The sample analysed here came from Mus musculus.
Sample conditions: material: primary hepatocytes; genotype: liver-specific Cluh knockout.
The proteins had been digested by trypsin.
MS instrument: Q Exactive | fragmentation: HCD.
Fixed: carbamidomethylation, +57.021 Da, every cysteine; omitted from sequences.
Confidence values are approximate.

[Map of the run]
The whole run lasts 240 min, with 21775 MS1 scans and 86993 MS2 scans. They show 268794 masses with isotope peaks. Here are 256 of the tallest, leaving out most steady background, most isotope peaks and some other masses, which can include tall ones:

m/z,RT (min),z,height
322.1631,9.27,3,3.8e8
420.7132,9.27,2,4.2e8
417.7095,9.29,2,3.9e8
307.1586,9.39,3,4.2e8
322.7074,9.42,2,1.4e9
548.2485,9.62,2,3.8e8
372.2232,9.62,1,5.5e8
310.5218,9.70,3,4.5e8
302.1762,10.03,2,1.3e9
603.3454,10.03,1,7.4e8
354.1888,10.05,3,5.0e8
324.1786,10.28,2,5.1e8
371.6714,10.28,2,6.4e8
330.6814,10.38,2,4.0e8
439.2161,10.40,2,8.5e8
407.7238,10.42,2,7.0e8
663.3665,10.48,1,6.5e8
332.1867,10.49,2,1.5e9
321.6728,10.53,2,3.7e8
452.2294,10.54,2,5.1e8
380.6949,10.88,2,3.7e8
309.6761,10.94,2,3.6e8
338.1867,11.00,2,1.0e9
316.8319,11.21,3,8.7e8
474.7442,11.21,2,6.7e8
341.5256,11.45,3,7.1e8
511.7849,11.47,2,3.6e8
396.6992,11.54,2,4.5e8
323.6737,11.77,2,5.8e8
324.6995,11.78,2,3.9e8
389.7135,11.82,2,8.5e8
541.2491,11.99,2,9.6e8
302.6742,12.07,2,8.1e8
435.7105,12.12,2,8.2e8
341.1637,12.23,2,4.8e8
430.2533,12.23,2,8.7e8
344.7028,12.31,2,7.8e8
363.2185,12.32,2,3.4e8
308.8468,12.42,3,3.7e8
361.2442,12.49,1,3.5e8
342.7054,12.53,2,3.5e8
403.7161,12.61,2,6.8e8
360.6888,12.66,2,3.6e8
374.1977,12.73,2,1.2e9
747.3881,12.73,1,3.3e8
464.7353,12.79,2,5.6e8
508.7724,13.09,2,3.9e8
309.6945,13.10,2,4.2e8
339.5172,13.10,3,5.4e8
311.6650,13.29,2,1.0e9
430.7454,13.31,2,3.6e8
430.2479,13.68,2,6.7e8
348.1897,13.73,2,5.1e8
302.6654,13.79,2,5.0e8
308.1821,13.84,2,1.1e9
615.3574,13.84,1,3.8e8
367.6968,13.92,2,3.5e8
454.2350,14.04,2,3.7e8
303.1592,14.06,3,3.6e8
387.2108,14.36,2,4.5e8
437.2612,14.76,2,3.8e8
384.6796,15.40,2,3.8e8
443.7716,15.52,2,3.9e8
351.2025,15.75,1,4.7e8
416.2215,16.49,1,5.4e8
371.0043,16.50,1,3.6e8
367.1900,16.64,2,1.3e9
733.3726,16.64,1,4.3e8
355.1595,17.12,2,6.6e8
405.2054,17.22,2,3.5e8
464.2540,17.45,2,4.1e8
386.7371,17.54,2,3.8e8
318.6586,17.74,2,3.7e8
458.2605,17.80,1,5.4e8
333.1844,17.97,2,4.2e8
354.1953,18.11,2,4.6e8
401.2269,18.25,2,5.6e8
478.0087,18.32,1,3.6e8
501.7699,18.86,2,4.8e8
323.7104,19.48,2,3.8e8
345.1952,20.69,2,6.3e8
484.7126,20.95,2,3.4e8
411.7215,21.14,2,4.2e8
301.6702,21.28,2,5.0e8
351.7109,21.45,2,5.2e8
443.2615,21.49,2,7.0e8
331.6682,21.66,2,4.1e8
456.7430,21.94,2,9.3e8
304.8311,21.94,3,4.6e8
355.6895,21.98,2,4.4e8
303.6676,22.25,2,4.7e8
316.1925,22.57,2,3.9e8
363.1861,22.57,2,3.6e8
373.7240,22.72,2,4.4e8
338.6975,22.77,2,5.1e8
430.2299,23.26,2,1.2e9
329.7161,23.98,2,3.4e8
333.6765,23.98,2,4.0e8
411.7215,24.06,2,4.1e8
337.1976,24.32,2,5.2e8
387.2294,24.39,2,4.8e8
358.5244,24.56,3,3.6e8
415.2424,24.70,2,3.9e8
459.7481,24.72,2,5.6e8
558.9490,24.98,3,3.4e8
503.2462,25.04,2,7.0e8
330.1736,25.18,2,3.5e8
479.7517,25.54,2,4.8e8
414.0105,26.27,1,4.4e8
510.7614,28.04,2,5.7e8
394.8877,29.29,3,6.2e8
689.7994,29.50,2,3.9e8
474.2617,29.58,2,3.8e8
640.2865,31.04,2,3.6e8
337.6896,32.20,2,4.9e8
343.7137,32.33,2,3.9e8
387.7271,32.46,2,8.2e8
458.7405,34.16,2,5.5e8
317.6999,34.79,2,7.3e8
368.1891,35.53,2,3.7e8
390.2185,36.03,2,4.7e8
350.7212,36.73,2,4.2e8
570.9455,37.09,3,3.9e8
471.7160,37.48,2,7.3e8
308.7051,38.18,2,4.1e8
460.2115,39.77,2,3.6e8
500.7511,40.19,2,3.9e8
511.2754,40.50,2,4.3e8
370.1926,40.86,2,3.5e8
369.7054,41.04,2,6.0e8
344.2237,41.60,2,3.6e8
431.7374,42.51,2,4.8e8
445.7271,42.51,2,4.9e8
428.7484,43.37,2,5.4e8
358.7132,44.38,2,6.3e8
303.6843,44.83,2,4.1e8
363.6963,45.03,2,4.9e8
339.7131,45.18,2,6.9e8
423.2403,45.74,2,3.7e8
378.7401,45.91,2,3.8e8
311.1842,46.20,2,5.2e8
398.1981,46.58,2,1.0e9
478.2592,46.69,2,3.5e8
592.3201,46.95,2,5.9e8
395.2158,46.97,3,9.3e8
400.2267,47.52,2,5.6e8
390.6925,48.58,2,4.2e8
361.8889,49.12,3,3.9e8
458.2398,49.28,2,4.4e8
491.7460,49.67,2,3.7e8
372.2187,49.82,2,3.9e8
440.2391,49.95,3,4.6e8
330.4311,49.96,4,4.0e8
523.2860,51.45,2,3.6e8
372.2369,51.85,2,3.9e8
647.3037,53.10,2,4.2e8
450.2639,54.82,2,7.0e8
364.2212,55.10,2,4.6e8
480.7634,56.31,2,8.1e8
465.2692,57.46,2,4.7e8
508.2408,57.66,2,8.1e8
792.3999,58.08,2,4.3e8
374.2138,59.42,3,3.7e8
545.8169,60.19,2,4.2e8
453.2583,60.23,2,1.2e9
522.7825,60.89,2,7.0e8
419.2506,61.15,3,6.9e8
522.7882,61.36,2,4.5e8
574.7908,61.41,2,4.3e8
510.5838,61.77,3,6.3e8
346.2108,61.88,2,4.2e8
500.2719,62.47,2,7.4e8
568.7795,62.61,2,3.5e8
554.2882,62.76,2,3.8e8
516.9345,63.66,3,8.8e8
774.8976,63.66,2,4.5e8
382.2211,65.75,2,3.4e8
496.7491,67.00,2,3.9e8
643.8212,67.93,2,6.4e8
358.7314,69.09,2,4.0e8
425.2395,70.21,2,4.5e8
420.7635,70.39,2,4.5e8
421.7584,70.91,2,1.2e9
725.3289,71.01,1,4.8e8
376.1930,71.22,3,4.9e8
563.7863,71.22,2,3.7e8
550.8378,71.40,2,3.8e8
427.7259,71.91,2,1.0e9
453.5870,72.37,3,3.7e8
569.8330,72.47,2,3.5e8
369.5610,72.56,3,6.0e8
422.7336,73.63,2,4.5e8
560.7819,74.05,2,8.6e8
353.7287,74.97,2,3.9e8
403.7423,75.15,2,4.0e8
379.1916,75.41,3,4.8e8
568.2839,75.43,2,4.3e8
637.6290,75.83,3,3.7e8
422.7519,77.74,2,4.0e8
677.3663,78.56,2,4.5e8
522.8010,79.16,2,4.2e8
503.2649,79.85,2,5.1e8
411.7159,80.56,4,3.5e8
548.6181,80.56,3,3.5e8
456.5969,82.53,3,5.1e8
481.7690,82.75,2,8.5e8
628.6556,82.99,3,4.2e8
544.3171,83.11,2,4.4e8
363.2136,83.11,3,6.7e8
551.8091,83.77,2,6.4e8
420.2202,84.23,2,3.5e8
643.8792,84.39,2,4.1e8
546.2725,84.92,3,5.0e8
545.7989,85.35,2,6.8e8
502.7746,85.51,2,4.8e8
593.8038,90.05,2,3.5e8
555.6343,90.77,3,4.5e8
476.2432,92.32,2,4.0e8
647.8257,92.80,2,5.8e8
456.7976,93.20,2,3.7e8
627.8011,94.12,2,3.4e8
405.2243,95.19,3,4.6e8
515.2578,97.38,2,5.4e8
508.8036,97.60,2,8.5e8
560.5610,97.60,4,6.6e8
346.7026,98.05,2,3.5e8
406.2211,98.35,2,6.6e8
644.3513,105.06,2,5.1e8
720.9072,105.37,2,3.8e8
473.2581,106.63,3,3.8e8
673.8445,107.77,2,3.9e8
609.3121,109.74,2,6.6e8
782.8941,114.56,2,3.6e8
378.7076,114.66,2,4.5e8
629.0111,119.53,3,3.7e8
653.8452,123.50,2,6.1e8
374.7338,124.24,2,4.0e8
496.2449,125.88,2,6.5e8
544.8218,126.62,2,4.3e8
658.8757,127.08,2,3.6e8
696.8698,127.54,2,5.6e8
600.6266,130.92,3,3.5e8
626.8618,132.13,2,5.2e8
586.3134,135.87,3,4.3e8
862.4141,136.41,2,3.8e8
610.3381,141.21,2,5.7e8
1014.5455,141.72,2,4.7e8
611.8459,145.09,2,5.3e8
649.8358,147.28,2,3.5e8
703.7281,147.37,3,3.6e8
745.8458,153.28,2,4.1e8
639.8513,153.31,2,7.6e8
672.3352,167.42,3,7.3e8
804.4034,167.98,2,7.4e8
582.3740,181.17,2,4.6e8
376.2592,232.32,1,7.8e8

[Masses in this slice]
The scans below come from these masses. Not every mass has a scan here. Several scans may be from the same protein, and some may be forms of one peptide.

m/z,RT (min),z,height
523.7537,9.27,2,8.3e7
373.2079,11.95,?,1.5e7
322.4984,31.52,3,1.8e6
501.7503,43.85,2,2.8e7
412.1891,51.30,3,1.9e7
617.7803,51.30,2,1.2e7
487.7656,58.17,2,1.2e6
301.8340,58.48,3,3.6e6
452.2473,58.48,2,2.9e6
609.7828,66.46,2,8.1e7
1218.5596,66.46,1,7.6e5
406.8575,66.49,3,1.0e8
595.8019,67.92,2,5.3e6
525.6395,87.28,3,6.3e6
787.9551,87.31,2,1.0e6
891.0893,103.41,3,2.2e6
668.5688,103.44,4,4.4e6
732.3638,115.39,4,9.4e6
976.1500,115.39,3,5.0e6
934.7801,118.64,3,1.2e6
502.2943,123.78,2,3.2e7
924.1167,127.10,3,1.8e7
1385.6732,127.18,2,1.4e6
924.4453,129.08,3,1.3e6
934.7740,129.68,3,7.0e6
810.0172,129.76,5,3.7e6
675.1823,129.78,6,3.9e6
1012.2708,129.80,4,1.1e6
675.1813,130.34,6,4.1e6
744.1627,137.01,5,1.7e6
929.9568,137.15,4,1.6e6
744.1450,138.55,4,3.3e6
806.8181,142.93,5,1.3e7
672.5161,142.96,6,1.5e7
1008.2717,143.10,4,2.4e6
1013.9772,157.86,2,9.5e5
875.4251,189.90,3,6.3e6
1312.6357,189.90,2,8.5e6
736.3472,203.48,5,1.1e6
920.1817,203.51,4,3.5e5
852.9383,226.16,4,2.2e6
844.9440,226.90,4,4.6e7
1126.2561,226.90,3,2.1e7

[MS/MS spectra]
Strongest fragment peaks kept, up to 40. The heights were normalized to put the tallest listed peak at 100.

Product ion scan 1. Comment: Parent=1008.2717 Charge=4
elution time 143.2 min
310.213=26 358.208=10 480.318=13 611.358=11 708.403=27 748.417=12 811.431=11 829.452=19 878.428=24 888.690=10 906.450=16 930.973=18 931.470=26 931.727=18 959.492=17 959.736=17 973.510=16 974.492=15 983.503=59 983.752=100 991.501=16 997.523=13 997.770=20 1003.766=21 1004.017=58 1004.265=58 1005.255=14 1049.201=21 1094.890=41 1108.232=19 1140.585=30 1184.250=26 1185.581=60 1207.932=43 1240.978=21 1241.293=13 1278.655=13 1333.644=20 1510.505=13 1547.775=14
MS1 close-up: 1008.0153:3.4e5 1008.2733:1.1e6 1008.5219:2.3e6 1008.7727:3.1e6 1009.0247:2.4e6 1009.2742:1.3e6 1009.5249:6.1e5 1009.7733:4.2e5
Sequence: VPLVAMHHAYVVTERIEGIQNMPNVRDHDASVYLR
How sure: probable, 90%
Fragment annotation: b3 = 310.21, b5 = 480.32, b6 = 611.36, y6 = 708.40, b7 = 748.42, y32++++ = 930.97, b17++ = 973.51, y34++++ = 983.50, y34++++ isotope = 983.75, p-H2O++++ = 1003.77, p-NH3++++ = 1004.02, p-NH3++++ isotope = 1004.27, y27+++ = 1049.20, y28+++ = 1094.89, b29+++ = 1108.23, y29+++ = 1140.59, y30+++ = 1184.25, y31+++ = 1207.93, y33+++ = 1278.66

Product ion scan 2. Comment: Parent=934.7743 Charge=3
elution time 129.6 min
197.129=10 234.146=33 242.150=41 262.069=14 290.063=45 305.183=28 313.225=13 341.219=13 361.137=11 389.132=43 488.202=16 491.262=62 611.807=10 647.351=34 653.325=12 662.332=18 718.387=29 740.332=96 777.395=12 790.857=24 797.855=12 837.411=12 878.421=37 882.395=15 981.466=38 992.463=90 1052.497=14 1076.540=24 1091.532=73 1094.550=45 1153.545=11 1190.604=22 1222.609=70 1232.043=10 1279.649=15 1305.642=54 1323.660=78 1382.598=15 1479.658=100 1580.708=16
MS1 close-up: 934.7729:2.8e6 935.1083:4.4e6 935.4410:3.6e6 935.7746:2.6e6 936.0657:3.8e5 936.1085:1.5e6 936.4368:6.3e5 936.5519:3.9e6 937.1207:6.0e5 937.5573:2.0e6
Sequence: no confident match

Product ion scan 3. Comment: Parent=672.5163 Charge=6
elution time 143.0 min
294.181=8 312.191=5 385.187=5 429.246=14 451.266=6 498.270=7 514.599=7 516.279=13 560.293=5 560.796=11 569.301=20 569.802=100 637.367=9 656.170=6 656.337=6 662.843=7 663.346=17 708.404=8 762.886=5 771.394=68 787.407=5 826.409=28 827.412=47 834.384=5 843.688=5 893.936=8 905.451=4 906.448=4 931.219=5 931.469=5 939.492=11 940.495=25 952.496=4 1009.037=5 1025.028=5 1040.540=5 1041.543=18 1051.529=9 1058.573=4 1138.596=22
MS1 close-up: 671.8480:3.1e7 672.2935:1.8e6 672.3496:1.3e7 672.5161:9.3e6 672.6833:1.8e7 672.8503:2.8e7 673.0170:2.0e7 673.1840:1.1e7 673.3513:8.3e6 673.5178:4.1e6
Sequence: VPLVAMHHAYVVTERIEGIQNMPNVRDHDASVYLR
How sure: possible, 60%
Runners-up: another sequence or form (possible, 40%)
Fragment annotation: y3 = 451.27, y13+++ = 514.60, b10++ = 560.29, y5 = 637.37, y6 = 708.40, y13-NH3++ = 762.89, y13++ = 771.39, y15++ = 893.94, b19++ = 1058.57
Likely co-fragmented peptide: GFPTIYFSPANK, charge 2, m/z 671.35; its peaks: y4 = 429.25, b5 = 516.28, y6 = 663.35, b7 = 826.41, y8 = 939.49, y9 = 1040.54

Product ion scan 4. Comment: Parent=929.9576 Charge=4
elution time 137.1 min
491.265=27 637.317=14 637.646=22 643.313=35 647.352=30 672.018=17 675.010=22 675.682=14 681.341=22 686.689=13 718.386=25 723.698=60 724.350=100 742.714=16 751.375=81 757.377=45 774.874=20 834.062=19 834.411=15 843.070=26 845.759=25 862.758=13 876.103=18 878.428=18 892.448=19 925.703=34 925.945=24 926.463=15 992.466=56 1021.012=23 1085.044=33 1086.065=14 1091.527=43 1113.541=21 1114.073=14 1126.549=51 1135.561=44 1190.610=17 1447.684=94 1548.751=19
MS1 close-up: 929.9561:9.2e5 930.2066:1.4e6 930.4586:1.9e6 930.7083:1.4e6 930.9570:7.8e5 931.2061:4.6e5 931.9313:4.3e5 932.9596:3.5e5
Sequence: TDDFGVRRVAAVETEHGSIQTPCVVNCAGVWASK
How sure: probable, 90%
Fragment annotation: y4 = 491.27, b18+++ = 643.31, y6 = 647.35, y7 = 718.39, b20+++ = 723.70, y13++ = 724.35, b21+++ = 757.38, y14++ = 774.87, b23+++ = 843.07, b24+++ = 876.10, y8 = 878.43, b16++ = 892.45, p-NH3++++ = 925.70, y9 = 992.47, b19++ = 1021.01, b20++ = 1085.04, y10 = 1091.53, b21-H2O++ = 1126.55, b21++ = 1135.56, y11 = 1190.61, y13 = 1447.68, y14 = 1548.75

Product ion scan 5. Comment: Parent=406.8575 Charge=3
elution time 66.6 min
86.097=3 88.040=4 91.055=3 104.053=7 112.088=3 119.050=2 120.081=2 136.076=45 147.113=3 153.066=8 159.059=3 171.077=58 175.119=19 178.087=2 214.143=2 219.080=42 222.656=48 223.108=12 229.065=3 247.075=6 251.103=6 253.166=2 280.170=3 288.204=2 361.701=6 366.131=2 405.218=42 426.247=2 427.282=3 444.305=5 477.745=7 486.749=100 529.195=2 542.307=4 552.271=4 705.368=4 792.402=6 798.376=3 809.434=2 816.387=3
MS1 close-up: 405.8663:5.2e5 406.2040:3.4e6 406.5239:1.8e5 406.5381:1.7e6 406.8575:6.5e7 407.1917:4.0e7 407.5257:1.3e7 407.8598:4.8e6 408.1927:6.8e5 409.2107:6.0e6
Sequence: DMYSYDIRR
How sure: confident, 99%
Fragment annotation: imm L/I = 86.10, a1 = 88.04, imm M = 104.05, imm R-NH3 = 112.09, imm Y = 136.08, y1 = 175.12, y3-NH3++ = 214.14, a2 = 219.08, y3++ = 222.66, internal YS-CO = 223.11, b2-H2O = 229.07, b2 = 247.08, internal YS = 251.10, y4++ = 280.17, y5++ = 361.70, internal SYD = 366.13, y6++ = 405.22, y3-NH3 = 427.28, y3 = 444.31, y7-H2O++ = 477.75, y7++ = 486.75, internal YSYD = 529.20, y4-NH3 = 542.31, y8++ = 552.27, y5-NH3 = 705.37, y6-NH3 = 792.40, y6 = 809.43

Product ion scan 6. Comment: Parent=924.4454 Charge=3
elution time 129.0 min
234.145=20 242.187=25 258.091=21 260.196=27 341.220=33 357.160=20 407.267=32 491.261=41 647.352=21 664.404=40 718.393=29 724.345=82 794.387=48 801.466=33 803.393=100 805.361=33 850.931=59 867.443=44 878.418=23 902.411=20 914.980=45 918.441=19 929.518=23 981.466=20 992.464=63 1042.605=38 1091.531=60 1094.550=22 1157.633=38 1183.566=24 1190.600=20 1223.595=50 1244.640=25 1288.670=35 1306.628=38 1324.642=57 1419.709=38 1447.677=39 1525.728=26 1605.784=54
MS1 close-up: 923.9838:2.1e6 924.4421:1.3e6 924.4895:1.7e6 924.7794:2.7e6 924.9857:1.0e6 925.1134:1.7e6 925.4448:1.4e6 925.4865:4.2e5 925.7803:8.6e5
Compared with scan 4, this peptide measures about 945.49 Da lighter. The peaks in common include scan 4's y6, y7, y8, y9, y10, y11, y13 and y13++.
Sequence: VAAVETEHGSIQ(deam)TPCVVNCAGVWASK
How sure: confident, 99%
Fragment annotation: y2 = 234.15, internal PC = 258.09, b4 = 341.22, internal PCV = 357.16, y4 = 491.26, y6 = 647.35, y7 = 718.39, y13++ = 724.35, y8 = 878.42, p-H2O+++ = 918.44, b10 = 981.47, y9 = 992.46, y10 = 1091.53, b11 = 1094.55, y11 = 1190.60, b12 = 1223.60, b13-H2O = 1306.63, b13 = 1324.64, y13 = 1447.68

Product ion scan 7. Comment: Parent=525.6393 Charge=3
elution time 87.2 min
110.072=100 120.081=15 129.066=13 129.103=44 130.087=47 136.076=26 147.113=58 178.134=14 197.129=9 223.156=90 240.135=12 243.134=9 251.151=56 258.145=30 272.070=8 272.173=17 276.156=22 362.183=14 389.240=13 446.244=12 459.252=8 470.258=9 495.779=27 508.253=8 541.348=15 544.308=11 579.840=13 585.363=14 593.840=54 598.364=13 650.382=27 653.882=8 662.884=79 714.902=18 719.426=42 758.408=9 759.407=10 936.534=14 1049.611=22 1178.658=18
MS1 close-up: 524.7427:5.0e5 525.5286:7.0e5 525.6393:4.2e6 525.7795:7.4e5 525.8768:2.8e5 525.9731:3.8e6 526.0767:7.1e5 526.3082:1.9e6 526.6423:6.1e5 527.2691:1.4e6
Sequence: HIEGAINRVPVLEK
How sure: confident, 99%
Fragment annotation: imm H = 110.07, internal GA = 129.07, y1-H2O = 129.10, y1-NH3 = 130.09, y1 = 147.11, internal VP = 197.13, a2 = 223.16, internal IE = 243.13, b2 = 251.15, y2-H2O = 258.15, y2 = 276.16, b3-H2O = 362.18, y3 = 389.24, b8++ = 446.24, b9++ = 495.78, b5 = 508.25, b10++ = 544.31, y5 = 585.36, b11++ = 593.84, y11++ = 598.36, b12++ = 650.38, y12-H2O++ = 653.88, y12++ = 662.88, b13++ = 714.90, y13++ = 719.43

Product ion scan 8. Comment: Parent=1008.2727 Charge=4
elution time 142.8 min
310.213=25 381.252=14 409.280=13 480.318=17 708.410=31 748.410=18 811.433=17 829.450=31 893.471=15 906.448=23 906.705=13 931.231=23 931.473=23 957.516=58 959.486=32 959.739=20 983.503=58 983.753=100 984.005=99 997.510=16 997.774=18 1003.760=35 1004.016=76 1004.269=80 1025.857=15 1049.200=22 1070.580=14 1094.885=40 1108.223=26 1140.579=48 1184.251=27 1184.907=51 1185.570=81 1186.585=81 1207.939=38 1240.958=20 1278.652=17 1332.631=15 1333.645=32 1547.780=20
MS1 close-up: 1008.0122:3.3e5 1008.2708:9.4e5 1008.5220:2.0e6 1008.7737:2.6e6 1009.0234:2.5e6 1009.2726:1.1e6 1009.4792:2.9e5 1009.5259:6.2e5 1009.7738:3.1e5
Same precursor as scan 1 and at about the same time. The peaks in common include scan 1's y6, y27+++, y28+++, y29+++, y30+++, y31+++, y33+++ and y34++++.
Sequence: VPLVAMHHAYVVTERIEGIQNMPNVRDHDASVYLR
How sure: probable, 90%
Fragment annotation: b3 = 310.21, internal PLVA = 381.25, b4 = 409.28, b5 = 480.32, y6 = 708.41, b7 = 748.41, y34++++ = 983.50, y34++++ isotope = 983.75, y34++++ 2nd isotope = 984.01, p-H2O++++ = 1003.76, p-NH3++++ = 1004.02, p-NH3++++ isotope = 1004.27, y27+++ = 1049.20, y28+++ = 1094.89, b29+++ = 1108.22, y29+++ = 1140.58, y30+++ = 1184.25, y31+++ = 1207.94, y32+++ = 1240.96, y33+++ = 1278.65

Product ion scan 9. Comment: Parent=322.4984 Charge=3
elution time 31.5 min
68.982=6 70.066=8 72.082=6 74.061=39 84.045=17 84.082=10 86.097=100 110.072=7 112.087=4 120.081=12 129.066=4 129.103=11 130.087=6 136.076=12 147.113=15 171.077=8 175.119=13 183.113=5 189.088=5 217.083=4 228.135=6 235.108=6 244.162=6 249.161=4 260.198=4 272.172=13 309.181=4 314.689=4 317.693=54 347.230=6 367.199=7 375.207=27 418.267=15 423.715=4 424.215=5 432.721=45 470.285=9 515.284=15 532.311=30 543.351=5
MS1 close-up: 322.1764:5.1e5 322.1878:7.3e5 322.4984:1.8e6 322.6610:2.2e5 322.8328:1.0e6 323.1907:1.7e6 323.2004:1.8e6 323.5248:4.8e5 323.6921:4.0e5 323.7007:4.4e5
Sequence: TDDFGVRR
How sure: confident, 99%
Fragment annotation: imm V = 72.08, a1 = 74.06, imm R-NH3 = 112.09, imm F = 120.08, y1 = 175.12, a2 = 189.09, b2 = 217.08, y4++ = 244.16, y5-NH3++ = 309.18, y5++ = 317.69, y6++ = 375.21, y7-H2O++ = 423.72, y7-H2O++ isotope = 424.22, y7++ = 432.72, y4-NH3 = 470.29

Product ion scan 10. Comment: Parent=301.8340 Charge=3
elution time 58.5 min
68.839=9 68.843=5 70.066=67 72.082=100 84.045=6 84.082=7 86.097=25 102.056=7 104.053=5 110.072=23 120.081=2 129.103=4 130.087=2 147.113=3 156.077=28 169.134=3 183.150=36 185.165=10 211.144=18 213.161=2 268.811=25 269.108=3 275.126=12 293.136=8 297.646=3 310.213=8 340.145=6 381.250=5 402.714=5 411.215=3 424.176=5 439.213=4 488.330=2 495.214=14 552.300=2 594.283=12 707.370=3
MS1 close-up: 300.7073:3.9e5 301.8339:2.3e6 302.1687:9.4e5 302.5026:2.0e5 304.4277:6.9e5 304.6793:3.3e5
Sequence: VPLVAMHH
How sure: confident, 99%
Fragment annotation: imm P = 70.07, imm V = 72.08, imm L/I = 86.10, imm M = 104.05, imm H = 110.07, y1 = 156.08, a2 = 169.13, internal PL-CO = 183.15, internal LV-CO = 185.17, internal PL = 211.14, internal LV = 213.16, y7+++ = 268.81, internal MH = 269.11, y2-H2O = 275.13, y2 = 293.14, y5++ = 297.65, b3 = 310.21, internal AMH = 340.15, internal PLVA = 381.25, y7++ = 402.71, y3 = 424.18, internal VAMH = 439.21, y4 = 495.21, y5 = 594.28, y6 = 707.37

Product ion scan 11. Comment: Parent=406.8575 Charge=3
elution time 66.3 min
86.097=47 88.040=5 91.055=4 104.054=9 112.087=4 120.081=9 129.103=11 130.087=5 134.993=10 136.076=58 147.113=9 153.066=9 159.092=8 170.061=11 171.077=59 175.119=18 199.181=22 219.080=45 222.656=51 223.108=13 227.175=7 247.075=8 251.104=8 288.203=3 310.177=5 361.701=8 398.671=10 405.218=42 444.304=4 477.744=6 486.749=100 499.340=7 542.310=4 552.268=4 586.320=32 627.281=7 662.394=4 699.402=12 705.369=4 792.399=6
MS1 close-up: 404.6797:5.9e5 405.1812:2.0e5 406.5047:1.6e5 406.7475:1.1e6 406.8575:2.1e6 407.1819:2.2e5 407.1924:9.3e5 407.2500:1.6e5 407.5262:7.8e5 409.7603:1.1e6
Same precursor as scan 5 and at about the same time. Recurring here: scan 5's b2, y1, y3, y3++, y5++, y6++, y7++ and y8++.
Sequence: DMYSYDIRR
How sure: confident, 99%
Fragment annotation: imm L/I = 86.10, a1 = 88.04, imm M = 104.05, imm R-NH3 = 112.09, imm Y = 136.08, y1 = 175.12, a2 = 219.08, y3++ = 222.66, internal YS-CO = 223.11, b2 = 247.08, internal YS = 251.10, y5++ = 361.70, y6++ = 405.22, y3 = 444.30, y7-H2O++ = 477.74, y7++ = 486.75, y4-NH3 = 542.31, y8++ = 552.27, y5-NH3 = 705.37, y6-NH3 = 792.40

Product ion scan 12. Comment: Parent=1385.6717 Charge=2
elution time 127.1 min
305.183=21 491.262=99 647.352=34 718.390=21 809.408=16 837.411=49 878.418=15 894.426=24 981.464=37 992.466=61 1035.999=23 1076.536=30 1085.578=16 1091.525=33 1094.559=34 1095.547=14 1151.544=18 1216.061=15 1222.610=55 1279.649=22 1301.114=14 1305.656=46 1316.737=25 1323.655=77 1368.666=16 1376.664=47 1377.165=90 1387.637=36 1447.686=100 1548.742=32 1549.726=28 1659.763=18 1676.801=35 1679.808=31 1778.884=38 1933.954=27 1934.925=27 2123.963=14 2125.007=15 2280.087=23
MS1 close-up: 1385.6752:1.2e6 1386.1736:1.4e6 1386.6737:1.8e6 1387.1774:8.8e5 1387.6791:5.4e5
Relative to scan 6, this peptide measures about 0.99 Da lighter. Recurring here: scan 6's b11, y4, y6, y7, y8, y9, y10 and y13. Moved by the same mass: that scan's b12 to 1222.61, b13 to 1323.66.
Sequence: VAAVETEHGSIQTPCVVNCAGVWASK
How sure: confident, 99%
Fragment annotation: y3 = 305.18, y4 = 491.26, y6 = 647.35, y7 = 718.39, b8 = 837.41, y8 = 878.42, b9 = 894.43, b10 = 981.46, y9 = 992.47, y19++ = 1036.00, b11-H2O = 1076.54, y10 = 1091.53, b11 = 1094.56, b12 = 1222.61, b13-H2O = 1305.66, b13 = 1323.66, p-H2O++ = 1376.66, p-NH3++ = 1377.17, y13 = 1447.69, y14 = 1548.74, y15-NH3 = 1659.76, y15 = 1676.80, b16 = 1679.81, b17 = 1778.88, y18 = 1933.95, b20 = 2123.96, b22 = 2280.09

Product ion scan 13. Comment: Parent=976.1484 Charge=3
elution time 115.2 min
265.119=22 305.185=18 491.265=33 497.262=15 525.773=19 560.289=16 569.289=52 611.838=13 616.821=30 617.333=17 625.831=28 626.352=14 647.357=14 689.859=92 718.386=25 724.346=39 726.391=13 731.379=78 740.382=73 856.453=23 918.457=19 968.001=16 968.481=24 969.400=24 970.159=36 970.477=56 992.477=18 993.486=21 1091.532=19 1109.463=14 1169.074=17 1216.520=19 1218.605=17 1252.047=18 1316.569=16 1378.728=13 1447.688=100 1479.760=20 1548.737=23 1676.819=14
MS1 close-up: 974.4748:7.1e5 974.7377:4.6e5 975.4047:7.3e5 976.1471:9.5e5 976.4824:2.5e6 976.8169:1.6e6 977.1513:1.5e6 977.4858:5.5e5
Compared with scan 12, the neutral mass is about 156.09 Da heavier. Shared peaks include that scan's y4, y6, y7, y9, y10, y13, y14 and y15. Moved by the same mass: scan 12's b12 to 1378.73 (b13 here), b13 to 1479.76 (b14 here).
Sequence: RVAAVETEHGSIQTPCVVNCAGVWASK
How sure: confident, 99%
Fragment annotation: y3 = 305.19, y4 = 491.27, b9++ = 497.26, b10++ = 525.77, b11-H2O++ = 560.29, b11++ = 569.29, b12-H2O++ = 616.82, b12++ = 625.83, b6 = 626.35, y6 = 647.36, b13++ = 689.86, y7 = 718.39, y13++ = 724.35, b14-H2O++ = 731.38, b14++ = 740.38, b8 = 856.45, b17++ = 918.46, b18++ = 968.00, p-H2O+++ = 970.16, p-NH3+++ = 970.48, y9 = 992.48, y9 isotope = 993.49, y10 = 1091.53, b22++ = 1169.07, b23++ = 1218.61, b13 = 1378.73, y13 = 1447.69, b14 = 1479.76, y14 = 1548.74, y15 = 1676.82

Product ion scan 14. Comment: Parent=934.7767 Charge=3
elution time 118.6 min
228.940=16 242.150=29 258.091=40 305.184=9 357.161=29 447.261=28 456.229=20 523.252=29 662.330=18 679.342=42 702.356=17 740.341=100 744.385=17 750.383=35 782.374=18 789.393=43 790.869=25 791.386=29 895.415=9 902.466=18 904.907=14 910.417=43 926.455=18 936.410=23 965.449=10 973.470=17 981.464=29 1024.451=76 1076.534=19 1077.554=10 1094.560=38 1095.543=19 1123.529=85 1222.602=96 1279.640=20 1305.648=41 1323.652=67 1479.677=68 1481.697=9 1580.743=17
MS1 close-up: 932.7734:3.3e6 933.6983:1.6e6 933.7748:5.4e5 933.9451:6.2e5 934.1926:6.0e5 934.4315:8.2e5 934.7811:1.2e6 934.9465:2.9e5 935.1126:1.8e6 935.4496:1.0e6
Against scan 12, the neutral mass is about 31.98 Da heavier. The peaks in common include that scan's b10, b11, b12, b13 and y3. Shifted by that mass: that scan's y4 to 523.25, y6 to 679.34, y7 to 750.38, y8 to 910.42, y9 to 1024.45.
Sequence: VAAVETEHGSIQTPCVVNCAGVW(diox)ASK
How sure: probable, 90%
Fragment annotation: b3 = 242.15, internal PC = 258.09, y3 = 305.18, internal PCV = 357.16, internal PCVV = 456.23, y4 = 523.25, b13++ = 662.33, y6 = 679.34, b14-NH3++ = 702.36, y13++ = 740.34, y7 = 750.38, b15-NH3++ = 782.37, b15++ = 790.87, y8 = 910.42, b10 = 981.46, y9 = 1024.45, b11-H2O = 1076.53, b11 = 1094.56, y10 = 1123.53, b12 = 1222.60, b13-H2O = 1305.65, b13 = 1323.65, y13 = 1479.68, b15 = 1580.74

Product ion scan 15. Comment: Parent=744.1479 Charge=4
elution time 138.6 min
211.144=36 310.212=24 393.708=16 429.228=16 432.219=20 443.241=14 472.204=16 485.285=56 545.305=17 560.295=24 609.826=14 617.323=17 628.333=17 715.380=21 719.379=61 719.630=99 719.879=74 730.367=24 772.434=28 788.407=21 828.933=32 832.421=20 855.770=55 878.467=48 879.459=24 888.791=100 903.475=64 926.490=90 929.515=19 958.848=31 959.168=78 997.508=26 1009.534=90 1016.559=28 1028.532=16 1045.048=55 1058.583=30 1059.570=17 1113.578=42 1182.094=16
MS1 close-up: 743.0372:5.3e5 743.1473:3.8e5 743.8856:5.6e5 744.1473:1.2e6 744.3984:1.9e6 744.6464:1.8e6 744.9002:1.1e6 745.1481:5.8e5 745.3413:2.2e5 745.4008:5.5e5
Relative to scan 1, this peptide measures about 1056.50 Da lighter. Recurring here: that scan's b3. Moved by the same mass, divided by the ion's charge: that scan's y29+++ to 788.41 (y20+++ here), y31+++ to 855.77 (y22+++ here), y33+++ to 926.49 (y24+++ here), y34++++ to 719.38 (y25++++ here).
Sequence: VPLVAMHHAYVVTERIEGIQNMPNVR
How sure: confident, 99%
Fragment annotation: internal PL = 211.14, b3 = 310.21, b8++ = 443.24, y4 = 485.29, b10++ = 560.30, b11++ = 609.83, y25++++ = 719.38, y25++++ isotope = 719.63, y25++++ 2nd isotope = 719.88, y6 = 730.37, y20+++ = 788.41, y14++ = 828.93, y22+++ = 855.77, y15++ = 878.47, y23+++ = 888.79, y24+++ = 926.49, y25+++ = 958.85, y17++ = 1009.53, y9 = 1028.53, y18++ = 1045.05, b19++ = 1058.58, y19++ = 1113.58, y20++ = 1182.09
Likely co-fragmented peptide: VDQEIMNIIQER, charge 2, m/z 744.38; its peaks: y3 = 432.22, b4 = 472.20, y4 = 545.31, y6 = 772.43, y7 = 903.48, y8 = 1016.56

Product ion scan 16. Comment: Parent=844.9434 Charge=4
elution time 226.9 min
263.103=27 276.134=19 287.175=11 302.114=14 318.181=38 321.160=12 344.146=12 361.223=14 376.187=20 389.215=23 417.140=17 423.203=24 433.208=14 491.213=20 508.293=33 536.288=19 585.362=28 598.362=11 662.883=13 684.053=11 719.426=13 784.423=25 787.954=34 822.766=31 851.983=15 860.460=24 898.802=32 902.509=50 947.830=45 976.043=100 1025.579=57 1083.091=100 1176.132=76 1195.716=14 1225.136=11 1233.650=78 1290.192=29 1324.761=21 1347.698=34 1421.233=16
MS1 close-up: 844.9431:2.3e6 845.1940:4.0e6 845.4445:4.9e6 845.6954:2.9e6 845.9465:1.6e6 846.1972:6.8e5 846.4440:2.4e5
Relative to scan 7, this peptide measures about 1801.85 Da heavier. The peaks in common include scan 7's y5, y11++, y12++ and y13++.
Sequence: FAFGLFDLDWDVFTQHIEGAINRVPVLEK
How sure: confident, 99%
Fragment annotation: internal FD = 263.10, internal AFG = 276.13, internal DW = 302.11, internal FGL = 318.18, internal DLD = 344.15, internal LFD = 376.19, internal DWD = 417.14, b4 = 423.20, internal GLFD = 433.21, internal FDLD = 491.21, a5 = 508.29, b5 = 536.29, y5 = 585.36, y11++ = 598.36, y12++ = 662.88, y18+++ = 684.05, y13++ = 719.43, y20+++ = 784.42, y14++ = 787.95, y21+++ = 822.77, y15++ = 851.98, y22+++ = 860.46, y23+++ = 898.80, y16++ = 902.51, y24+++ = 947.83, y17++ = 976.04, y18++ = 1025.58, y19++ = 1083.09, y20++ = 1176.13, y11 = 1195.72, y21-NH3++ = 1225.14, y21++ = 1233.65, y22++ = 1290.19, y12 = 1324.76, y23++ = 1347.70, y24++ = 1421.23

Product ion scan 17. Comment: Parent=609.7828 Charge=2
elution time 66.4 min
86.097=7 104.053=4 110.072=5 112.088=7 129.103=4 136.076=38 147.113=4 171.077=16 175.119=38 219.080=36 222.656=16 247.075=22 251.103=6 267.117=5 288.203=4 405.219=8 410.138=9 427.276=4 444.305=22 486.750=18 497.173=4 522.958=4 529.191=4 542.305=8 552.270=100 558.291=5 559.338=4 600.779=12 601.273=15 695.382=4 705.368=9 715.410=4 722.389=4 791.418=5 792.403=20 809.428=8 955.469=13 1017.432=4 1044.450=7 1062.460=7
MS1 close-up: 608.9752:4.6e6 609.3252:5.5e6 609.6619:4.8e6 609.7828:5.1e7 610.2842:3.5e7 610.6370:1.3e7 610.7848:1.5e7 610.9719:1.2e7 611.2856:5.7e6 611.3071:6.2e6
The same neutral mass as scan 5, in a different charge state and at about the same time. Shared peaks include that scan's b2, y1, y3, y6, y6++, y7++ and y8++.
Sequence: DMYSYDIRR
How sure: confident, 98%
Fragment annotation: imm L/I = 86.10, imm M = 104.05, imm R-NH3 = 112.09, imm Y = 136.08, y1 = 175.12, a2 = 219.08, b2 = 247.08, internal YS = 251.10, y6++ = 405.22, b3 = 410.14, y3-NH3 = 427.28, y3 = 444.31, y7++ = 486.75, b4 = 497.17, internal YSYD = 529.19, y4-NH3 = 542.31, y8++ = 552.27, y4 = 559.34, p-H2O++ = 600.78, p-NH3++ = 601.27, y5-NH3 = 705.37, y5 = 722.39, y6-H2O = 791.42, y6-NH3 = 792.40, y6 = 809.43, y7-NH3 = 955.47, b8 = 1044.45

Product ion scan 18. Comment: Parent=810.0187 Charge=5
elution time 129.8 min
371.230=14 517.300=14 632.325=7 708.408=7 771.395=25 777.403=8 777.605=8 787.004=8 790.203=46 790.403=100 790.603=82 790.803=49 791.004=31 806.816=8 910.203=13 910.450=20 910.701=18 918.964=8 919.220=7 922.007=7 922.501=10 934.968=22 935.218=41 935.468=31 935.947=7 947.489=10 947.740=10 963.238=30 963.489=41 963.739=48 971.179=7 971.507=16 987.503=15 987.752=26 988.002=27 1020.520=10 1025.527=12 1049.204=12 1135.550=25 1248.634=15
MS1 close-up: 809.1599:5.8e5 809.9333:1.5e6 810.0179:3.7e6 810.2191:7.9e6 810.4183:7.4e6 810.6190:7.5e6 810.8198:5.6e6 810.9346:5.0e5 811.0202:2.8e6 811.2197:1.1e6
Sequence: VPLVAMHHAYVVTERIEGIQNM(ox)PNVRDHDASVYLR
How sure: unlikely, 30%
Runners-up: VPLVAM(ox)HHAYVVTERIEGIQNMPNVRDHDASVYLR (unlikely, 30%); another sequence or form (possible, 40%)
The fragments leave the site open.
Fragment annotation (best match): y6 = 708.41, y13++ = 771.40, y34^5 = 790.20, y34^5 isotope = 790.40, y34^5 2nd isotope = 790.60, y34^5 3rd isotope = 790.80, y23+++ = 910.45
Likely co-fragmented peptide: GSLLIDSSTIDPSVSK, charge 2, m/z 809.93; its peaks: b4 = 371.23, y5 = 517.30, y6 = 632.33, y10 = 1020.52, y11 = 1135.55, y12 = 1248.63

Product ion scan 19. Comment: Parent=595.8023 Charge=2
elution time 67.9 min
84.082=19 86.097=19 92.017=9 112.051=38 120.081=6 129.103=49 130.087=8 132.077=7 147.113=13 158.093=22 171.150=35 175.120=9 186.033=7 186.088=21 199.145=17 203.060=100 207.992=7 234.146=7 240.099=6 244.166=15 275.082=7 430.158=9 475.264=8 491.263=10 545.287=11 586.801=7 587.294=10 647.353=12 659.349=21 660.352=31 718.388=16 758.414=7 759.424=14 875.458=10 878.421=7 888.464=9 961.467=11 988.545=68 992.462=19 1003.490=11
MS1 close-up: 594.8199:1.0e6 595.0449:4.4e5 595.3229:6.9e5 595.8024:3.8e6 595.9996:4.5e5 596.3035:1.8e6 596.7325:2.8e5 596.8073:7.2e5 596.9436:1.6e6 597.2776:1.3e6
Against scan 12, this peptide measures about 1579.74 Da lighter. Shared peaks include that scan's y4, y6, y7, y8 and y9. Shifted by that mass: that scan's b17 to 199.15 (b2 here).
Sequence: VVNCAGVWASK
How sure: confident, 99%
Fragment annotation: imm K-NH3 = 84.08, y1-H2O = 129.10, y1-NH3 = 130.09, y1 = 147.11, a2 = 171.15, b2 = 199.15, y2 = 234.15, y4 = 491.26, p-H2O++ = 586.80, p-NH3++ = 587.29, y6 = 647.35, y7 = 718.39, y8 = 878.42, y9 = 992.46

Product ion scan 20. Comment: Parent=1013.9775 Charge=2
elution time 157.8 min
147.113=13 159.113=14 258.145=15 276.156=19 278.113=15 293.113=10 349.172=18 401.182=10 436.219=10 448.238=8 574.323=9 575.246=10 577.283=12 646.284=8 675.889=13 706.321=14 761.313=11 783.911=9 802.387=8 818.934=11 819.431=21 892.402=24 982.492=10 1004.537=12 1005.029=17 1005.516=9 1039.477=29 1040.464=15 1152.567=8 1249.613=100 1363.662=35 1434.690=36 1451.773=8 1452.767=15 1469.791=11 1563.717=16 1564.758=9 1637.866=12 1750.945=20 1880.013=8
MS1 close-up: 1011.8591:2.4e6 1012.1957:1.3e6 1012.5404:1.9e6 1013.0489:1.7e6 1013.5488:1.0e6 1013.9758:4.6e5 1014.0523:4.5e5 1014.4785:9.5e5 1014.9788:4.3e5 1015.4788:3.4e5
Sequence: SVGGYEANPIFWEEVSDK
How sure: confident, 99%
Fragment annotation: y1 = 147.11, a2 = 159.11, internal GGY = 278.11, internal YE = 293.11, y3 = 349.17, y4 = 448.24, b6-H2O = 575.25, y5 = 577.28, b7-H2O = 646.28, y6 = 706.32, b8-NH3 = 761.31, y7 = 892.40, y8 = 1039.48, y9 = 1152.57, y10 = 1249.61, y11 = 1363.66, y12 = 1434.69, y13 = 1563.72

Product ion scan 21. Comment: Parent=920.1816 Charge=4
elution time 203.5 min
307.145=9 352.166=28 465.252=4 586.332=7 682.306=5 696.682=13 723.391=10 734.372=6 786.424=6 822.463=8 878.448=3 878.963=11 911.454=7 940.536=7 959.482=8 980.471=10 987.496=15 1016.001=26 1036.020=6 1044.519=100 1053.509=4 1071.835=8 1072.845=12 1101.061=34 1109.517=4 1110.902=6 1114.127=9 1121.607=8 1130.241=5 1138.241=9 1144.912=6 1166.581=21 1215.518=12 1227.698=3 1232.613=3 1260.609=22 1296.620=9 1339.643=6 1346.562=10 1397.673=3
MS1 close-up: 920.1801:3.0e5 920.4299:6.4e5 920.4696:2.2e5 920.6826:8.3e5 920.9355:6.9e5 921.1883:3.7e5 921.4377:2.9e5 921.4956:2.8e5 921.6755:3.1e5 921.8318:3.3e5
Sequence: GFFLGCGFNSAGMMLGGGCGQELAHWIVHGRPEK
How sure: confident, 99%
Fragment annotation: b3 = 352.17, b4 = 465.25, y5 = 586.33, b6 = 682.31, y19+++ = 696.68, y6 = 723.39, y20+++ = 734.37, y13++ = 786.42, y7 = 822.46, y15++ = 878.96, y27+++ = 980.47, y17++ = 987.50, y18++ = 1016.00, y19-NH3++ = 1036.02, y19++ = 1044.52, y30+++ = 1071.84, y20++ = 1101.06, y31+++ = 1109.52, y9 = 1121.61, y21++ = 1166.58, b12 = 1215.52, y23++ = 1260.61, y25++ = 1339.64, b13 = 1346.56

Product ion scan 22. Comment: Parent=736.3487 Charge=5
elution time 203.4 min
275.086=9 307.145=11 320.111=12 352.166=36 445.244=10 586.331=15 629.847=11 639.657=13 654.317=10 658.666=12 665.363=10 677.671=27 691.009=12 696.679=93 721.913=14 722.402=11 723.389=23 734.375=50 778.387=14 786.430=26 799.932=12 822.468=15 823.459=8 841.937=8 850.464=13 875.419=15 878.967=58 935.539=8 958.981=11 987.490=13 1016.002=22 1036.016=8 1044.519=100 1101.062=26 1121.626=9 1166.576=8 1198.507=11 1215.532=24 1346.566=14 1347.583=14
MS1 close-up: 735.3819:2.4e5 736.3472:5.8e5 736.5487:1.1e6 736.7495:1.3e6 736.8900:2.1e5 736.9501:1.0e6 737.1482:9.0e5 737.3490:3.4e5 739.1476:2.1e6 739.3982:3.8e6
The same neutral mass as scan 21, in a different charge state and at about the same time. Recurring here: that scan's y15++, y17++, y18++, y19++, y19+++, y20++, y20+++ and y21++.
Sequence: GFFLGCGFNSAGMMLGGGCGQELAHWIVHGRPEK
How sure: confident, 99%
Fragment annotation: internal GMM = 320.11, b3 = 352.17, y5 = 586.33, y10++ = 629.85, y16+++ = 639.66, y17+++ = 658.67, y11++ = 665.36, y18+++ = 677.67, y19+++ = 696.68, y12++ = 721.91, y6 = 723.39, y20+++ = 734.38, y13++ = 786.43, y7 = 822.47, y14-NH3++ = 841.94, y14++ = 850.46, y15++ = 878.97, y8 = 935.54, y16++ = 958.98, y17++ = 987.49, y18++ = 1016.00, y19++ = 1044.52, y20++ = 1101.06, y9 = 1121.63, y21++ = 1166.58, b12-NH3 = 1198.51, b12 = 1215.53, b13 = 1346.57

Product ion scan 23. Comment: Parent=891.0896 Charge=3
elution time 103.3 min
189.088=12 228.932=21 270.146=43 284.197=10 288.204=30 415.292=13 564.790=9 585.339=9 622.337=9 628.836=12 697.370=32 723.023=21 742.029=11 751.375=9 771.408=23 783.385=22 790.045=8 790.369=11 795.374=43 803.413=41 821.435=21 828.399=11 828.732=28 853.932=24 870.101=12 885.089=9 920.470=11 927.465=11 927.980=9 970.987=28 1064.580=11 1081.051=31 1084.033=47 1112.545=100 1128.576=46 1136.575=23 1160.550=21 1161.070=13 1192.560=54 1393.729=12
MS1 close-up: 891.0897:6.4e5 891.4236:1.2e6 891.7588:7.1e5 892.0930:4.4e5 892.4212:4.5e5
Sequence: STVCGPESFTPDHKPLM(ox)GEAPELR
How sure: confident, 99%
Fragment annotation: b2 = 189.09, b3-H2O = 270.15, y2 = 288.20, y10++ = 564.79, y5 = 585.34, y11++ = 628.84, y12++ = 697.37, y7 = 771.41, y21+++ = 795.37, y14++ = 803.41, y22+++ = 828.40, y22+++ isotope = 828.73, y15++ = 853.93, p-H2O+++ = 885.09, y16++ = 927.47, y17++ = 970.99, y10-CH4SO = 1064.58, y19++ = 1084.03, y20++ = 1112.55, y10 = 1128.58, y21++ = 1192.56, y12 = 1393.73

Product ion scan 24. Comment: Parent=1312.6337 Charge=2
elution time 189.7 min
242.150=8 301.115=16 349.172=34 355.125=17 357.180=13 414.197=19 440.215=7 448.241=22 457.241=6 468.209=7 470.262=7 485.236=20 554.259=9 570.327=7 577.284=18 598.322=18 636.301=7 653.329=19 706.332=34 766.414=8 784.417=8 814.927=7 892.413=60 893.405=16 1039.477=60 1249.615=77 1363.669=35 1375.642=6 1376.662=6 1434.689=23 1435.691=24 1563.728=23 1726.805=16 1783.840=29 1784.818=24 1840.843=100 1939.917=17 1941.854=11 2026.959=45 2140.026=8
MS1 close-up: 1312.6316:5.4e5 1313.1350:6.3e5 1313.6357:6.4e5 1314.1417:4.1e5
Relative to scan 20, the neutral mass is about 597.31 Da heavier. Recurring here: scan 20's y5, y6, y7, y8, y10, y11, y12 and y13.
Sequence: LQGDALSVGGYEANPIFWEEVSDK
How sure: confident, 99%
Fragment annotation: b2 = 242.15, internal QGD = 301.12, y3 = 349.17, internal GDAL = 357.18, b4 = 414.20, y4 = 448.24, a5 = 457.24, b5-NH3 = 468.21, b5 = 485.24, a6 = 570.33, y5 = 577.28, b6 = 598.32, y6 = 706.33, b8-H2O = 766.41, b8 = 784.42, y7 = 892.41, y8 = 1039.48, y10 = 1249.62, y11 = 1363.67, b14 = 1375.64, y12 = 1434.69, y12 isotope = 1435.69, y13 = 1563.73, y14 = 1726.81, y15 = 1783.84, y16 = 1840.84, y17 = 1939.92, y18 = 2026.96, y19 = 2140.03

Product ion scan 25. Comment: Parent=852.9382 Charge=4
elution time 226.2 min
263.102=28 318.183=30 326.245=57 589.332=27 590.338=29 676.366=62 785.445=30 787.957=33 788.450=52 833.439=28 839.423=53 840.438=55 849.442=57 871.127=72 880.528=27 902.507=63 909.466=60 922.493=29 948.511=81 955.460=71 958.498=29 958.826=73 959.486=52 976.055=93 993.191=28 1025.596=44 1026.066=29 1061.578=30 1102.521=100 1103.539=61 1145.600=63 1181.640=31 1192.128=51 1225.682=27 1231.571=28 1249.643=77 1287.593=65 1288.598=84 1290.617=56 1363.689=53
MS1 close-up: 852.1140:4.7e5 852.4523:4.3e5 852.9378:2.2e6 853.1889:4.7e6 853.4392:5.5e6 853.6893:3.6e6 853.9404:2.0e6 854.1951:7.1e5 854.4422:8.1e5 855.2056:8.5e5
Sequence: FAFGLFDLDW(diox)DVFTQHIEGAINRVPVLEK
How sure: possible, 40%
Runners-up: another sequence or form (possible, 60%)
Fragment annotation: internal FGL = 318.18, y14++ = 787.96, y21+++ = 833.44, y22+++ = 871.13, y16++ = 902.51, y23+++ = 909.47, y24+++ = 958.50, y24+++ isotope = 958.83, y17++ = 976.06, y18++ = 1025.60, y20++ = 1192.13, y21++ = 1249.64, y23++ = 1363.69

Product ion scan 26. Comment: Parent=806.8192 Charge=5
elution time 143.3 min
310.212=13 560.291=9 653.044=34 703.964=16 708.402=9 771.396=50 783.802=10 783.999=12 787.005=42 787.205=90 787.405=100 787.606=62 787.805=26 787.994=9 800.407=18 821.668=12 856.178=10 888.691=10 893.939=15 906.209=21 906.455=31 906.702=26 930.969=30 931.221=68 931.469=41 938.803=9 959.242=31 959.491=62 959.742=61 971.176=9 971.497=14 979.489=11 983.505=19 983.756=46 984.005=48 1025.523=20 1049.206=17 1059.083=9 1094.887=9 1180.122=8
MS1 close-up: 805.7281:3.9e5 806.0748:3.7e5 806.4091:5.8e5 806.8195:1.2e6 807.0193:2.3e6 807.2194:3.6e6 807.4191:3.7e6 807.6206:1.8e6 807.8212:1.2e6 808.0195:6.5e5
The same neutral mass as scan 1, at another charge and at about the same time. The peaks in common include scan 1's b3, y6, y27+++ and y28+++.
Sequence: VPLVAMHHAYVVTERIEGIQNMPNVRDHDASVYLR
How sure: possible, 60%
Runners-up: another sequence or form (possible, 40%)
Fragment annotation: b3 = 310.21, b10++ = 560.29, y6 = 708.40, y13++ = 771.40, y34^5 = 787.01, y34^5 isotope = 787.21, y34^5 2nd isotope = 787.41, y34^5 3rd isotope = 787.61, y15++ = 893.94, y25+++ = 971.18, y26+++ = 1025.52, y27+++ = 1049.21, y28+++ = 1094.89

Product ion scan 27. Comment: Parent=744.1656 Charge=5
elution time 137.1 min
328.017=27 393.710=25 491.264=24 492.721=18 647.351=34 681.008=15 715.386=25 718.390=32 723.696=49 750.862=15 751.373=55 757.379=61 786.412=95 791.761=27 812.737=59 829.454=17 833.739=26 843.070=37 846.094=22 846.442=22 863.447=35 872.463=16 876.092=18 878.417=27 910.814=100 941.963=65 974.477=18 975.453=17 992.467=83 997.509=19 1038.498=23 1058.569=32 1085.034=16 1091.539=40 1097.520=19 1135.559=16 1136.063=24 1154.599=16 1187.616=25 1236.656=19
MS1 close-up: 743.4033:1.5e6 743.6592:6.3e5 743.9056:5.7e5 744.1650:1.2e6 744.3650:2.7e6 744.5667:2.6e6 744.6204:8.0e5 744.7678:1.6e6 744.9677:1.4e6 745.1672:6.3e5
The same neutral mass as scan 4, at another charge and at about the same time. Shared peaks include scan 4's b23+++, b24+++, y4, y6, y7, y8, y9 and y10.
Sequence: TDDFGVRRVAAVETEHGSIQTPCVVNCAGVWASK
How sure: probable, 90%
Fragment annotation: y4 = 491.26, y6 = 647.35, b19+++ = 681.01, y7 = 718.39, b20+++ = 723.70, b21+++ = 757.38, b23+++ = 843.07, b24+++ = 876.09, y8 = 878.42, y9 = 992.47, b20++ = 1085.03, y10 = 1091.54, b21++ = 1135.56, b21++ isotope = 1136.06

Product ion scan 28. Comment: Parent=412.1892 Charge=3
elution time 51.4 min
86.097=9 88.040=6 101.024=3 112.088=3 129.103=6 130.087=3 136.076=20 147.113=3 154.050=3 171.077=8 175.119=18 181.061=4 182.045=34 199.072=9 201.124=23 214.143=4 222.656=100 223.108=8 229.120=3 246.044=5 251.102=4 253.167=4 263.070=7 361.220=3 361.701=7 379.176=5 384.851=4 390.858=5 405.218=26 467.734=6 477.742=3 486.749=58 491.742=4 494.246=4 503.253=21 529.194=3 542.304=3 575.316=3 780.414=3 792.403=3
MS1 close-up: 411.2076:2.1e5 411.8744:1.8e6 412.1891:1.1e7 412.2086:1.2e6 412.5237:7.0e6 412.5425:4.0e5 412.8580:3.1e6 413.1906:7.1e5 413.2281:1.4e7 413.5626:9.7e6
Compared with scan 17, this peptide measures about 15.99 Da heavier. Shared peaks include that scan's y1, y6++ and y7++. Moved by the same mass: scan 17's b2 to 263.07.
Sequence: DM(ox)YSYDIRR
How sure: confident, 99%
Fragment annotation: imm L/I = 86.10, a1 = 88.04, imm R-NH3 = 112.09, imm Y = 136.08, y1 = 175.12, b2-CH4SO = 199.07, internal DI-CO = 201.12, y3-NH3++ = 214.14, y3++ = 222.66, internal YS-CO = 223.11, internal DI = 229.12, internal YS = 251.10, b2 = 263.07, y5++ = 361.70, p-CH4SO+++ = 390.86, y6++ = 405.22, y7-H2O++ = 477.74, y7++ = 486.75, internal YSYD = 529.19, y4-NH3 = 542.30, y6-NH3 = 792.40

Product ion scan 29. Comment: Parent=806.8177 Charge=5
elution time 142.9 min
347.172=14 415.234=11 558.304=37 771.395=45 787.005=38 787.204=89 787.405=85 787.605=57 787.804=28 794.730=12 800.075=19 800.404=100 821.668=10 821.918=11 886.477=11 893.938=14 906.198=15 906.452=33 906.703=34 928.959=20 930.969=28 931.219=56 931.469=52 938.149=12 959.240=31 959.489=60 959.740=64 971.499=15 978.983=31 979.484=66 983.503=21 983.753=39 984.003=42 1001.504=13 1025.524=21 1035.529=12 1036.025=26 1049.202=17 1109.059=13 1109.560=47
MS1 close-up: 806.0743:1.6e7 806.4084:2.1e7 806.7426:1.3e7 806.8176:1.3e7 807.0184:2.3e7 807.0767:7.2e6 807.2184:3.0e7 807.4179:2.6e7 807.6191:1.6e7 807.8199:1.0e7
Sequence: VPLVAMHHAYVVTERIEGIQNMPNVRDHDASVYLR
How sure: possible, 60%
Runners-up: another sequence or form (possible, 40%)
Fragment annotation: y13++ = 771.40, y34^5 = 787.01, y34^5 isotope = 787.20, y34^5 2nd isotope = 787.41, y34^5 3rd isotope = 787.61, y15++ = 893.94, y24+++ = 938.15, y26+++ = 1025.52, y27+++ = 1049.20

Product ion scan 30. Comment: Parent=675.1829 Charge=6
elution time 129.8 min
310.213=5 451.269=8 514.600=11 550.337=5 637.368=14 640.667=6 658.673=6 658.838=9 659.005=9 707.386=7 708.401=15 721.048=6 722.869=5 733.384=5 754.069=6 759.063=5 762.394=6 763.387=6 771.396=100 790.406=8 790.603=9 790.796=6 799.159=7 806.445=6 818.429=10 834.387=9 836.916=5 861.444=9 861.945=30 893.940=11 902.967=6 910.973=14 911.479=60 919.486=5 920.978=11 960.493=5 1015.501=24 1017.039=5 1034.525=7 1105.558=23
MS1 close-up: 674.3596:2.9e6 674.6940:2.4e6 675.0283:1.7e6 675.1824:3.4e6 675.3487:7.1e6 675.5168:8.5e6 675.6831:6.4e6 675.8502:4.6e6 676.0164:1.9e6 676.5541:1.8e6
Sequence: VPLVAM(ox)HHAYVVTERIEGIQNMPNVRDHDASVYLR
How sure: probable, 90%
Fragment annotation: b3 = 310.21, y3 = 451.27, y13+++ = 514.60, y4 = 550.34, y5 = 637.37, y34^6 = 658.67, y34^6 isotope = 658.84, y34^6 2nd isotope = 659.01, y6 = 708.40, y12++ = 722.87, b20+++ = 754.07, y13-H2O++ = 762.39, y13++ = 771.40, y14++ = 836.92, y15++ = 893.94, y8 = 960.49

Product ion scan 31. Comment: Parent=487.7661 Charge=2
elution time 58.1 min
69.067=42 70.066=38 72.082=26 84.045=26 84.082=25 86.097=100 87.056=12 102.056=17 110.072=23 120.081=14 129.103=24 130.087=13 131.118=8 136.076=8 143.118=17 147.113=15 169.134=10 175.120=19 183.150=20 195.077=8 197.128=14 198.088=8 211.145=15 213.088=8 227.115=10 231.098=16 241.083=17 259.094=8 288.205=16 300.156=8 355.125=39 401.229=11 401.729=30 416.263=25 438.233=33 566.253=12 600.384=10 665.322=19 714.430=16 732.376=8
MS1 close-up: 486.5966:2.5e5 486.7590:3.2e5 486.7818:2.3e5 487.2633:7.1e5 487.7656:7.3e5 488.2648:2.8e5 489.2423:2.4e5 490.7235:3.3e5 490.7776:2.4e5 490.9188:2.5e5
Relative to scan 10, this peptide measures about 71.04 Da heavier. Moved by the same mass, divided by the ion's charge: scan 10's y1 to 227.12 (y2 here), y4 to 566.25 (y5 here), y5 to 665.32 (y6 here), y7++ to 438.23 (y8++ here).
Sequence: VPLVAMHHA
How sure: likely, 80%
Runners-up: another sequence or form (unlikely, 20%)
Fragment annotation: imm P = 70.07, imm V = 72.08, imm L/I = 86.10, imm H = 110.07, a2 = 169.13, b2 = 197.13, y2 = 227.12, y8++ = 438.23, y5 = 566.25, y6 = 665.32

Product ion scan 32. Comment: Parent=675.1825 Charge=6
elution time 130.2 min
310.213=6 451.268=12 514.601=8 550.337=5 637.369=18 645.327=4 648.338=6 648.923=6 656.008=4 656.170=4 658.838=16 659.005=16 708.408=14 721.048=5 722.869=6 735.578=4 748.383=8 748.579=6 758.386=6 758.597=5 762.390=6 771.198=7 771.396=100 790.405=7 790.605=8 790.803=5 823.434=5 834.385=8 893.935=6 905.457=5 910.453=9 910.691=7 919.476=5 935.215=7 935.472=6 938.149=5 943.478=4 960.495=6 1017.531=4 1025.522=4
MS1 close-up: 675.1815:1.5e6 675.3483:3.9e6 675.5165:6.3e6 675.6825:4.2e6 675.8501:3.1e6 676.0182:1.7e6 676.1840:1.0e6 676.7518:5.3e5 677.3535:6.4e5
The same precursor as scan 30 and at about the same time. Shared peaks include that scan's y4, y5, y6, y8, y12++, y13++, y13+++ and y15++.
Sequence: VPLVAM(ox)HHAYVVTERIEGIQNMPNVRDHDASVYLR
How sure: likely, 75%
Runners-up: VPLVAMHHAYVVTERIEGIQNM(ox)PNVRDHDASVYLR (unlikely, 10%)
The fragments leave the site open.
Fragment annotation (best match): b3 = 310.21, y3 = 451.27, y13+++ = 514.60, y4 = 550.34, y5 = 637.37, y6 = 708.41, y12++ = 722.87, y13-H2O++ = 762.39, y13++ = 771.40, y7 = 823.43, y15++ = 893.94, y24+++ = 938.15, y8 = 960.50, y26+++ = 1025.52

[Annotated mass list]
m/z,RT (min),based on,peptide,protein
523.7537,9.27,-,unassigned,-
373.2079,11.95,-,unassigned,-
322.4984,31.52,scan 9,TDDFGVRR,Sardh
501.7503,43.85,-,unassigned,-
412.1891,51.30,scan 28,DM(ox)YSYDIRR,Sardh
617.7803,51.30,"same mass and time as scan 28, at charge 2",DM(ox)YSYDIRR,Sardh
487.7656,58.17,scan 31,VPLVAMHHA (uncertain),"Sardh, if the peptide is right"
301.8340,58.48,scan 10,VPLVAMHH,Sardh
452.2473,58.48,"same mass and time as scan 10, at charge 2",VPLVAMHH,Sardh
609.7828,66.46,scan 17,DMYSYDIRR,Sardh
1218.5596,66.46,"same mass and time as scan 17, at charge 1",DMYSYDIRR,Sardh
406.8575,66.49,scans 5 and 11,DMYSYDIRR,Sardh
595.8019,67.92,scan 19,VVNCAGVWASK,Sardh
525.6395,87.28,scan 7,HIEGAINRVPVLEK,Sardh
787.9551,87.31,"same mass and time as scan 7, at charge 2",HIEGAINRVPVLEK,Sardh
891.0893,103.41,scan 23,STVCGPESFTPDHKPLM(ox)GEAPELR,Sardh
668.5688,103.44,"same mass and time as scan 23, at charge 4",STVCGPESFTPDHKPLM(ox)GEAPELR,Sardh
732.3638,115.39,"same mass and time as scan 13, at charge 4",RVAAVETEHGSIQTPCVVNCAGVWASK,Sardh
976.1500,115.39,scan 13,RVAAVETEHGSIQTPCVVNCAGVWASK,Sardh
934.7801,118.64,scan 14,VAAVETEHGSIQTPCVVNCAGVW(diox)ASK,Sardh
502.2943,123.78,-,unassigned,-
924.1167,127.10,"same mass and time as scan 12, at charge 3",VAAVETEHGSIQTPCVVNCAGVWASK,Sardh
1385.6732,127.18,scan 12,VAAVETEHGSIQTPCVVNCAGVWASK,Sardh
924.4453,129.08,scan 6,VAAVETEHGSIQ(deam)TPCVVNCAGVWASK,Sardh
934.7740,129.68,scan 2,unassigned,-
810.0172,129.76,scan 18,VPLVAMHHAYVVTERIEGIQNM(ox)PNVRDHDASVYLR (only a guess),"Sardh, if the peptide is right"
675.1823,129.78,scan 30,VPLVAM(ox)HHAYVVTERIEGIQNMPNVRDHDASVYLR,Sardh
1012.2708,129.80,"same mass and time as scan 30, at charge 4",VPLVAM(ox)HHAYVVTERIEGIQNMPNVRDHDASVYLR,Sardh
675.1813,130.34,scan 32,VPLVAM(ox)HHAYVVTERIEGIQNMPNVRDHDASVYLR (site uncertain),Sardh
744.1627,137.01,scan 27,TDDFGVRRVAAVETEHGSIQTPCVVNCAGVWASK,Sardh
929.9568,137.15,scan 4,TDDFGVRRVAAVETEHGSIQTPCVVNCAGVWASK,Sardh
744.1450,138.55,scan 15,VPLVAMHHAYVVTERIEGIQNMPNVR,Sardh
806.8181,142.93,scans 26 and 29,VPLVAMHHAYVVTERIEGIQNMPNVRDHDASVYLR (uncertain),"Sardh, if the peptide is right"
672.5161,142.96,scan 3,VPLVAMHHAYVVTERIEGIQNMPNVRDHDASVYLR (uncertain),"Sardh, if the peptide is right"
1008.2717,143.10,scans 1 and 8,VPLVAMHHAYVVTERIEGIQNMPNVRDHDASVYLR,Sardh
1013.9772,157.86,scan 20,SVGGYEANPIFWEEVSDK,Sardh
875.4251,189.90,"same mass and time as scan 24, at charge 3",LQGDALSVGGYEANPIFWEEVSDK,Sardh
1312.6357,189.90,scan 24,LQGDALSVGGYEANPIFWEEVSDK,Sardh
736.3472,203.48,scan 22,GFFLGCGFNSAGMMLGGGCGQELAHWIVHGRPEK,Sardh
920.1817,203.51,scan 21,GFFLGCGFNSAGMMLGGGCGQELAHWIVHGRPEK,Sardh
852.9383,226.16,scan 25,FAFGLFDLDW(diox)DVFTQHIEGAINRVPVLEK (only a guess),"Sardh, if the peptide is right"
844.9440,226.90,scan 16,FAFGLFDLDWDVFTQHIEGAINRVPVLEK,Sardh
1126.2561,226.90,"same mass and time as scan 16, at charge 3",FAFGLFDLDWDVFTQHIEGAINRVPVLEK,Sardh

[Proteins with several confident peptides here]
- Scans 1, 4, 5, 6, 7, 8, 9, 10, 11, 12, 13, 14, 15, 16, 17, 19, 20, 21, 22, 23, 24, 27, 28, 30 and 32: 15 peptides of Sarcosine dehydrogenase, mitochondrial (Sardh, Q99LB7). These scans cover residues 245-278, 287-374 and 379-445 of its 919 residues. Scans 3, 18, 25, 26, 29 and 31 may belong here too.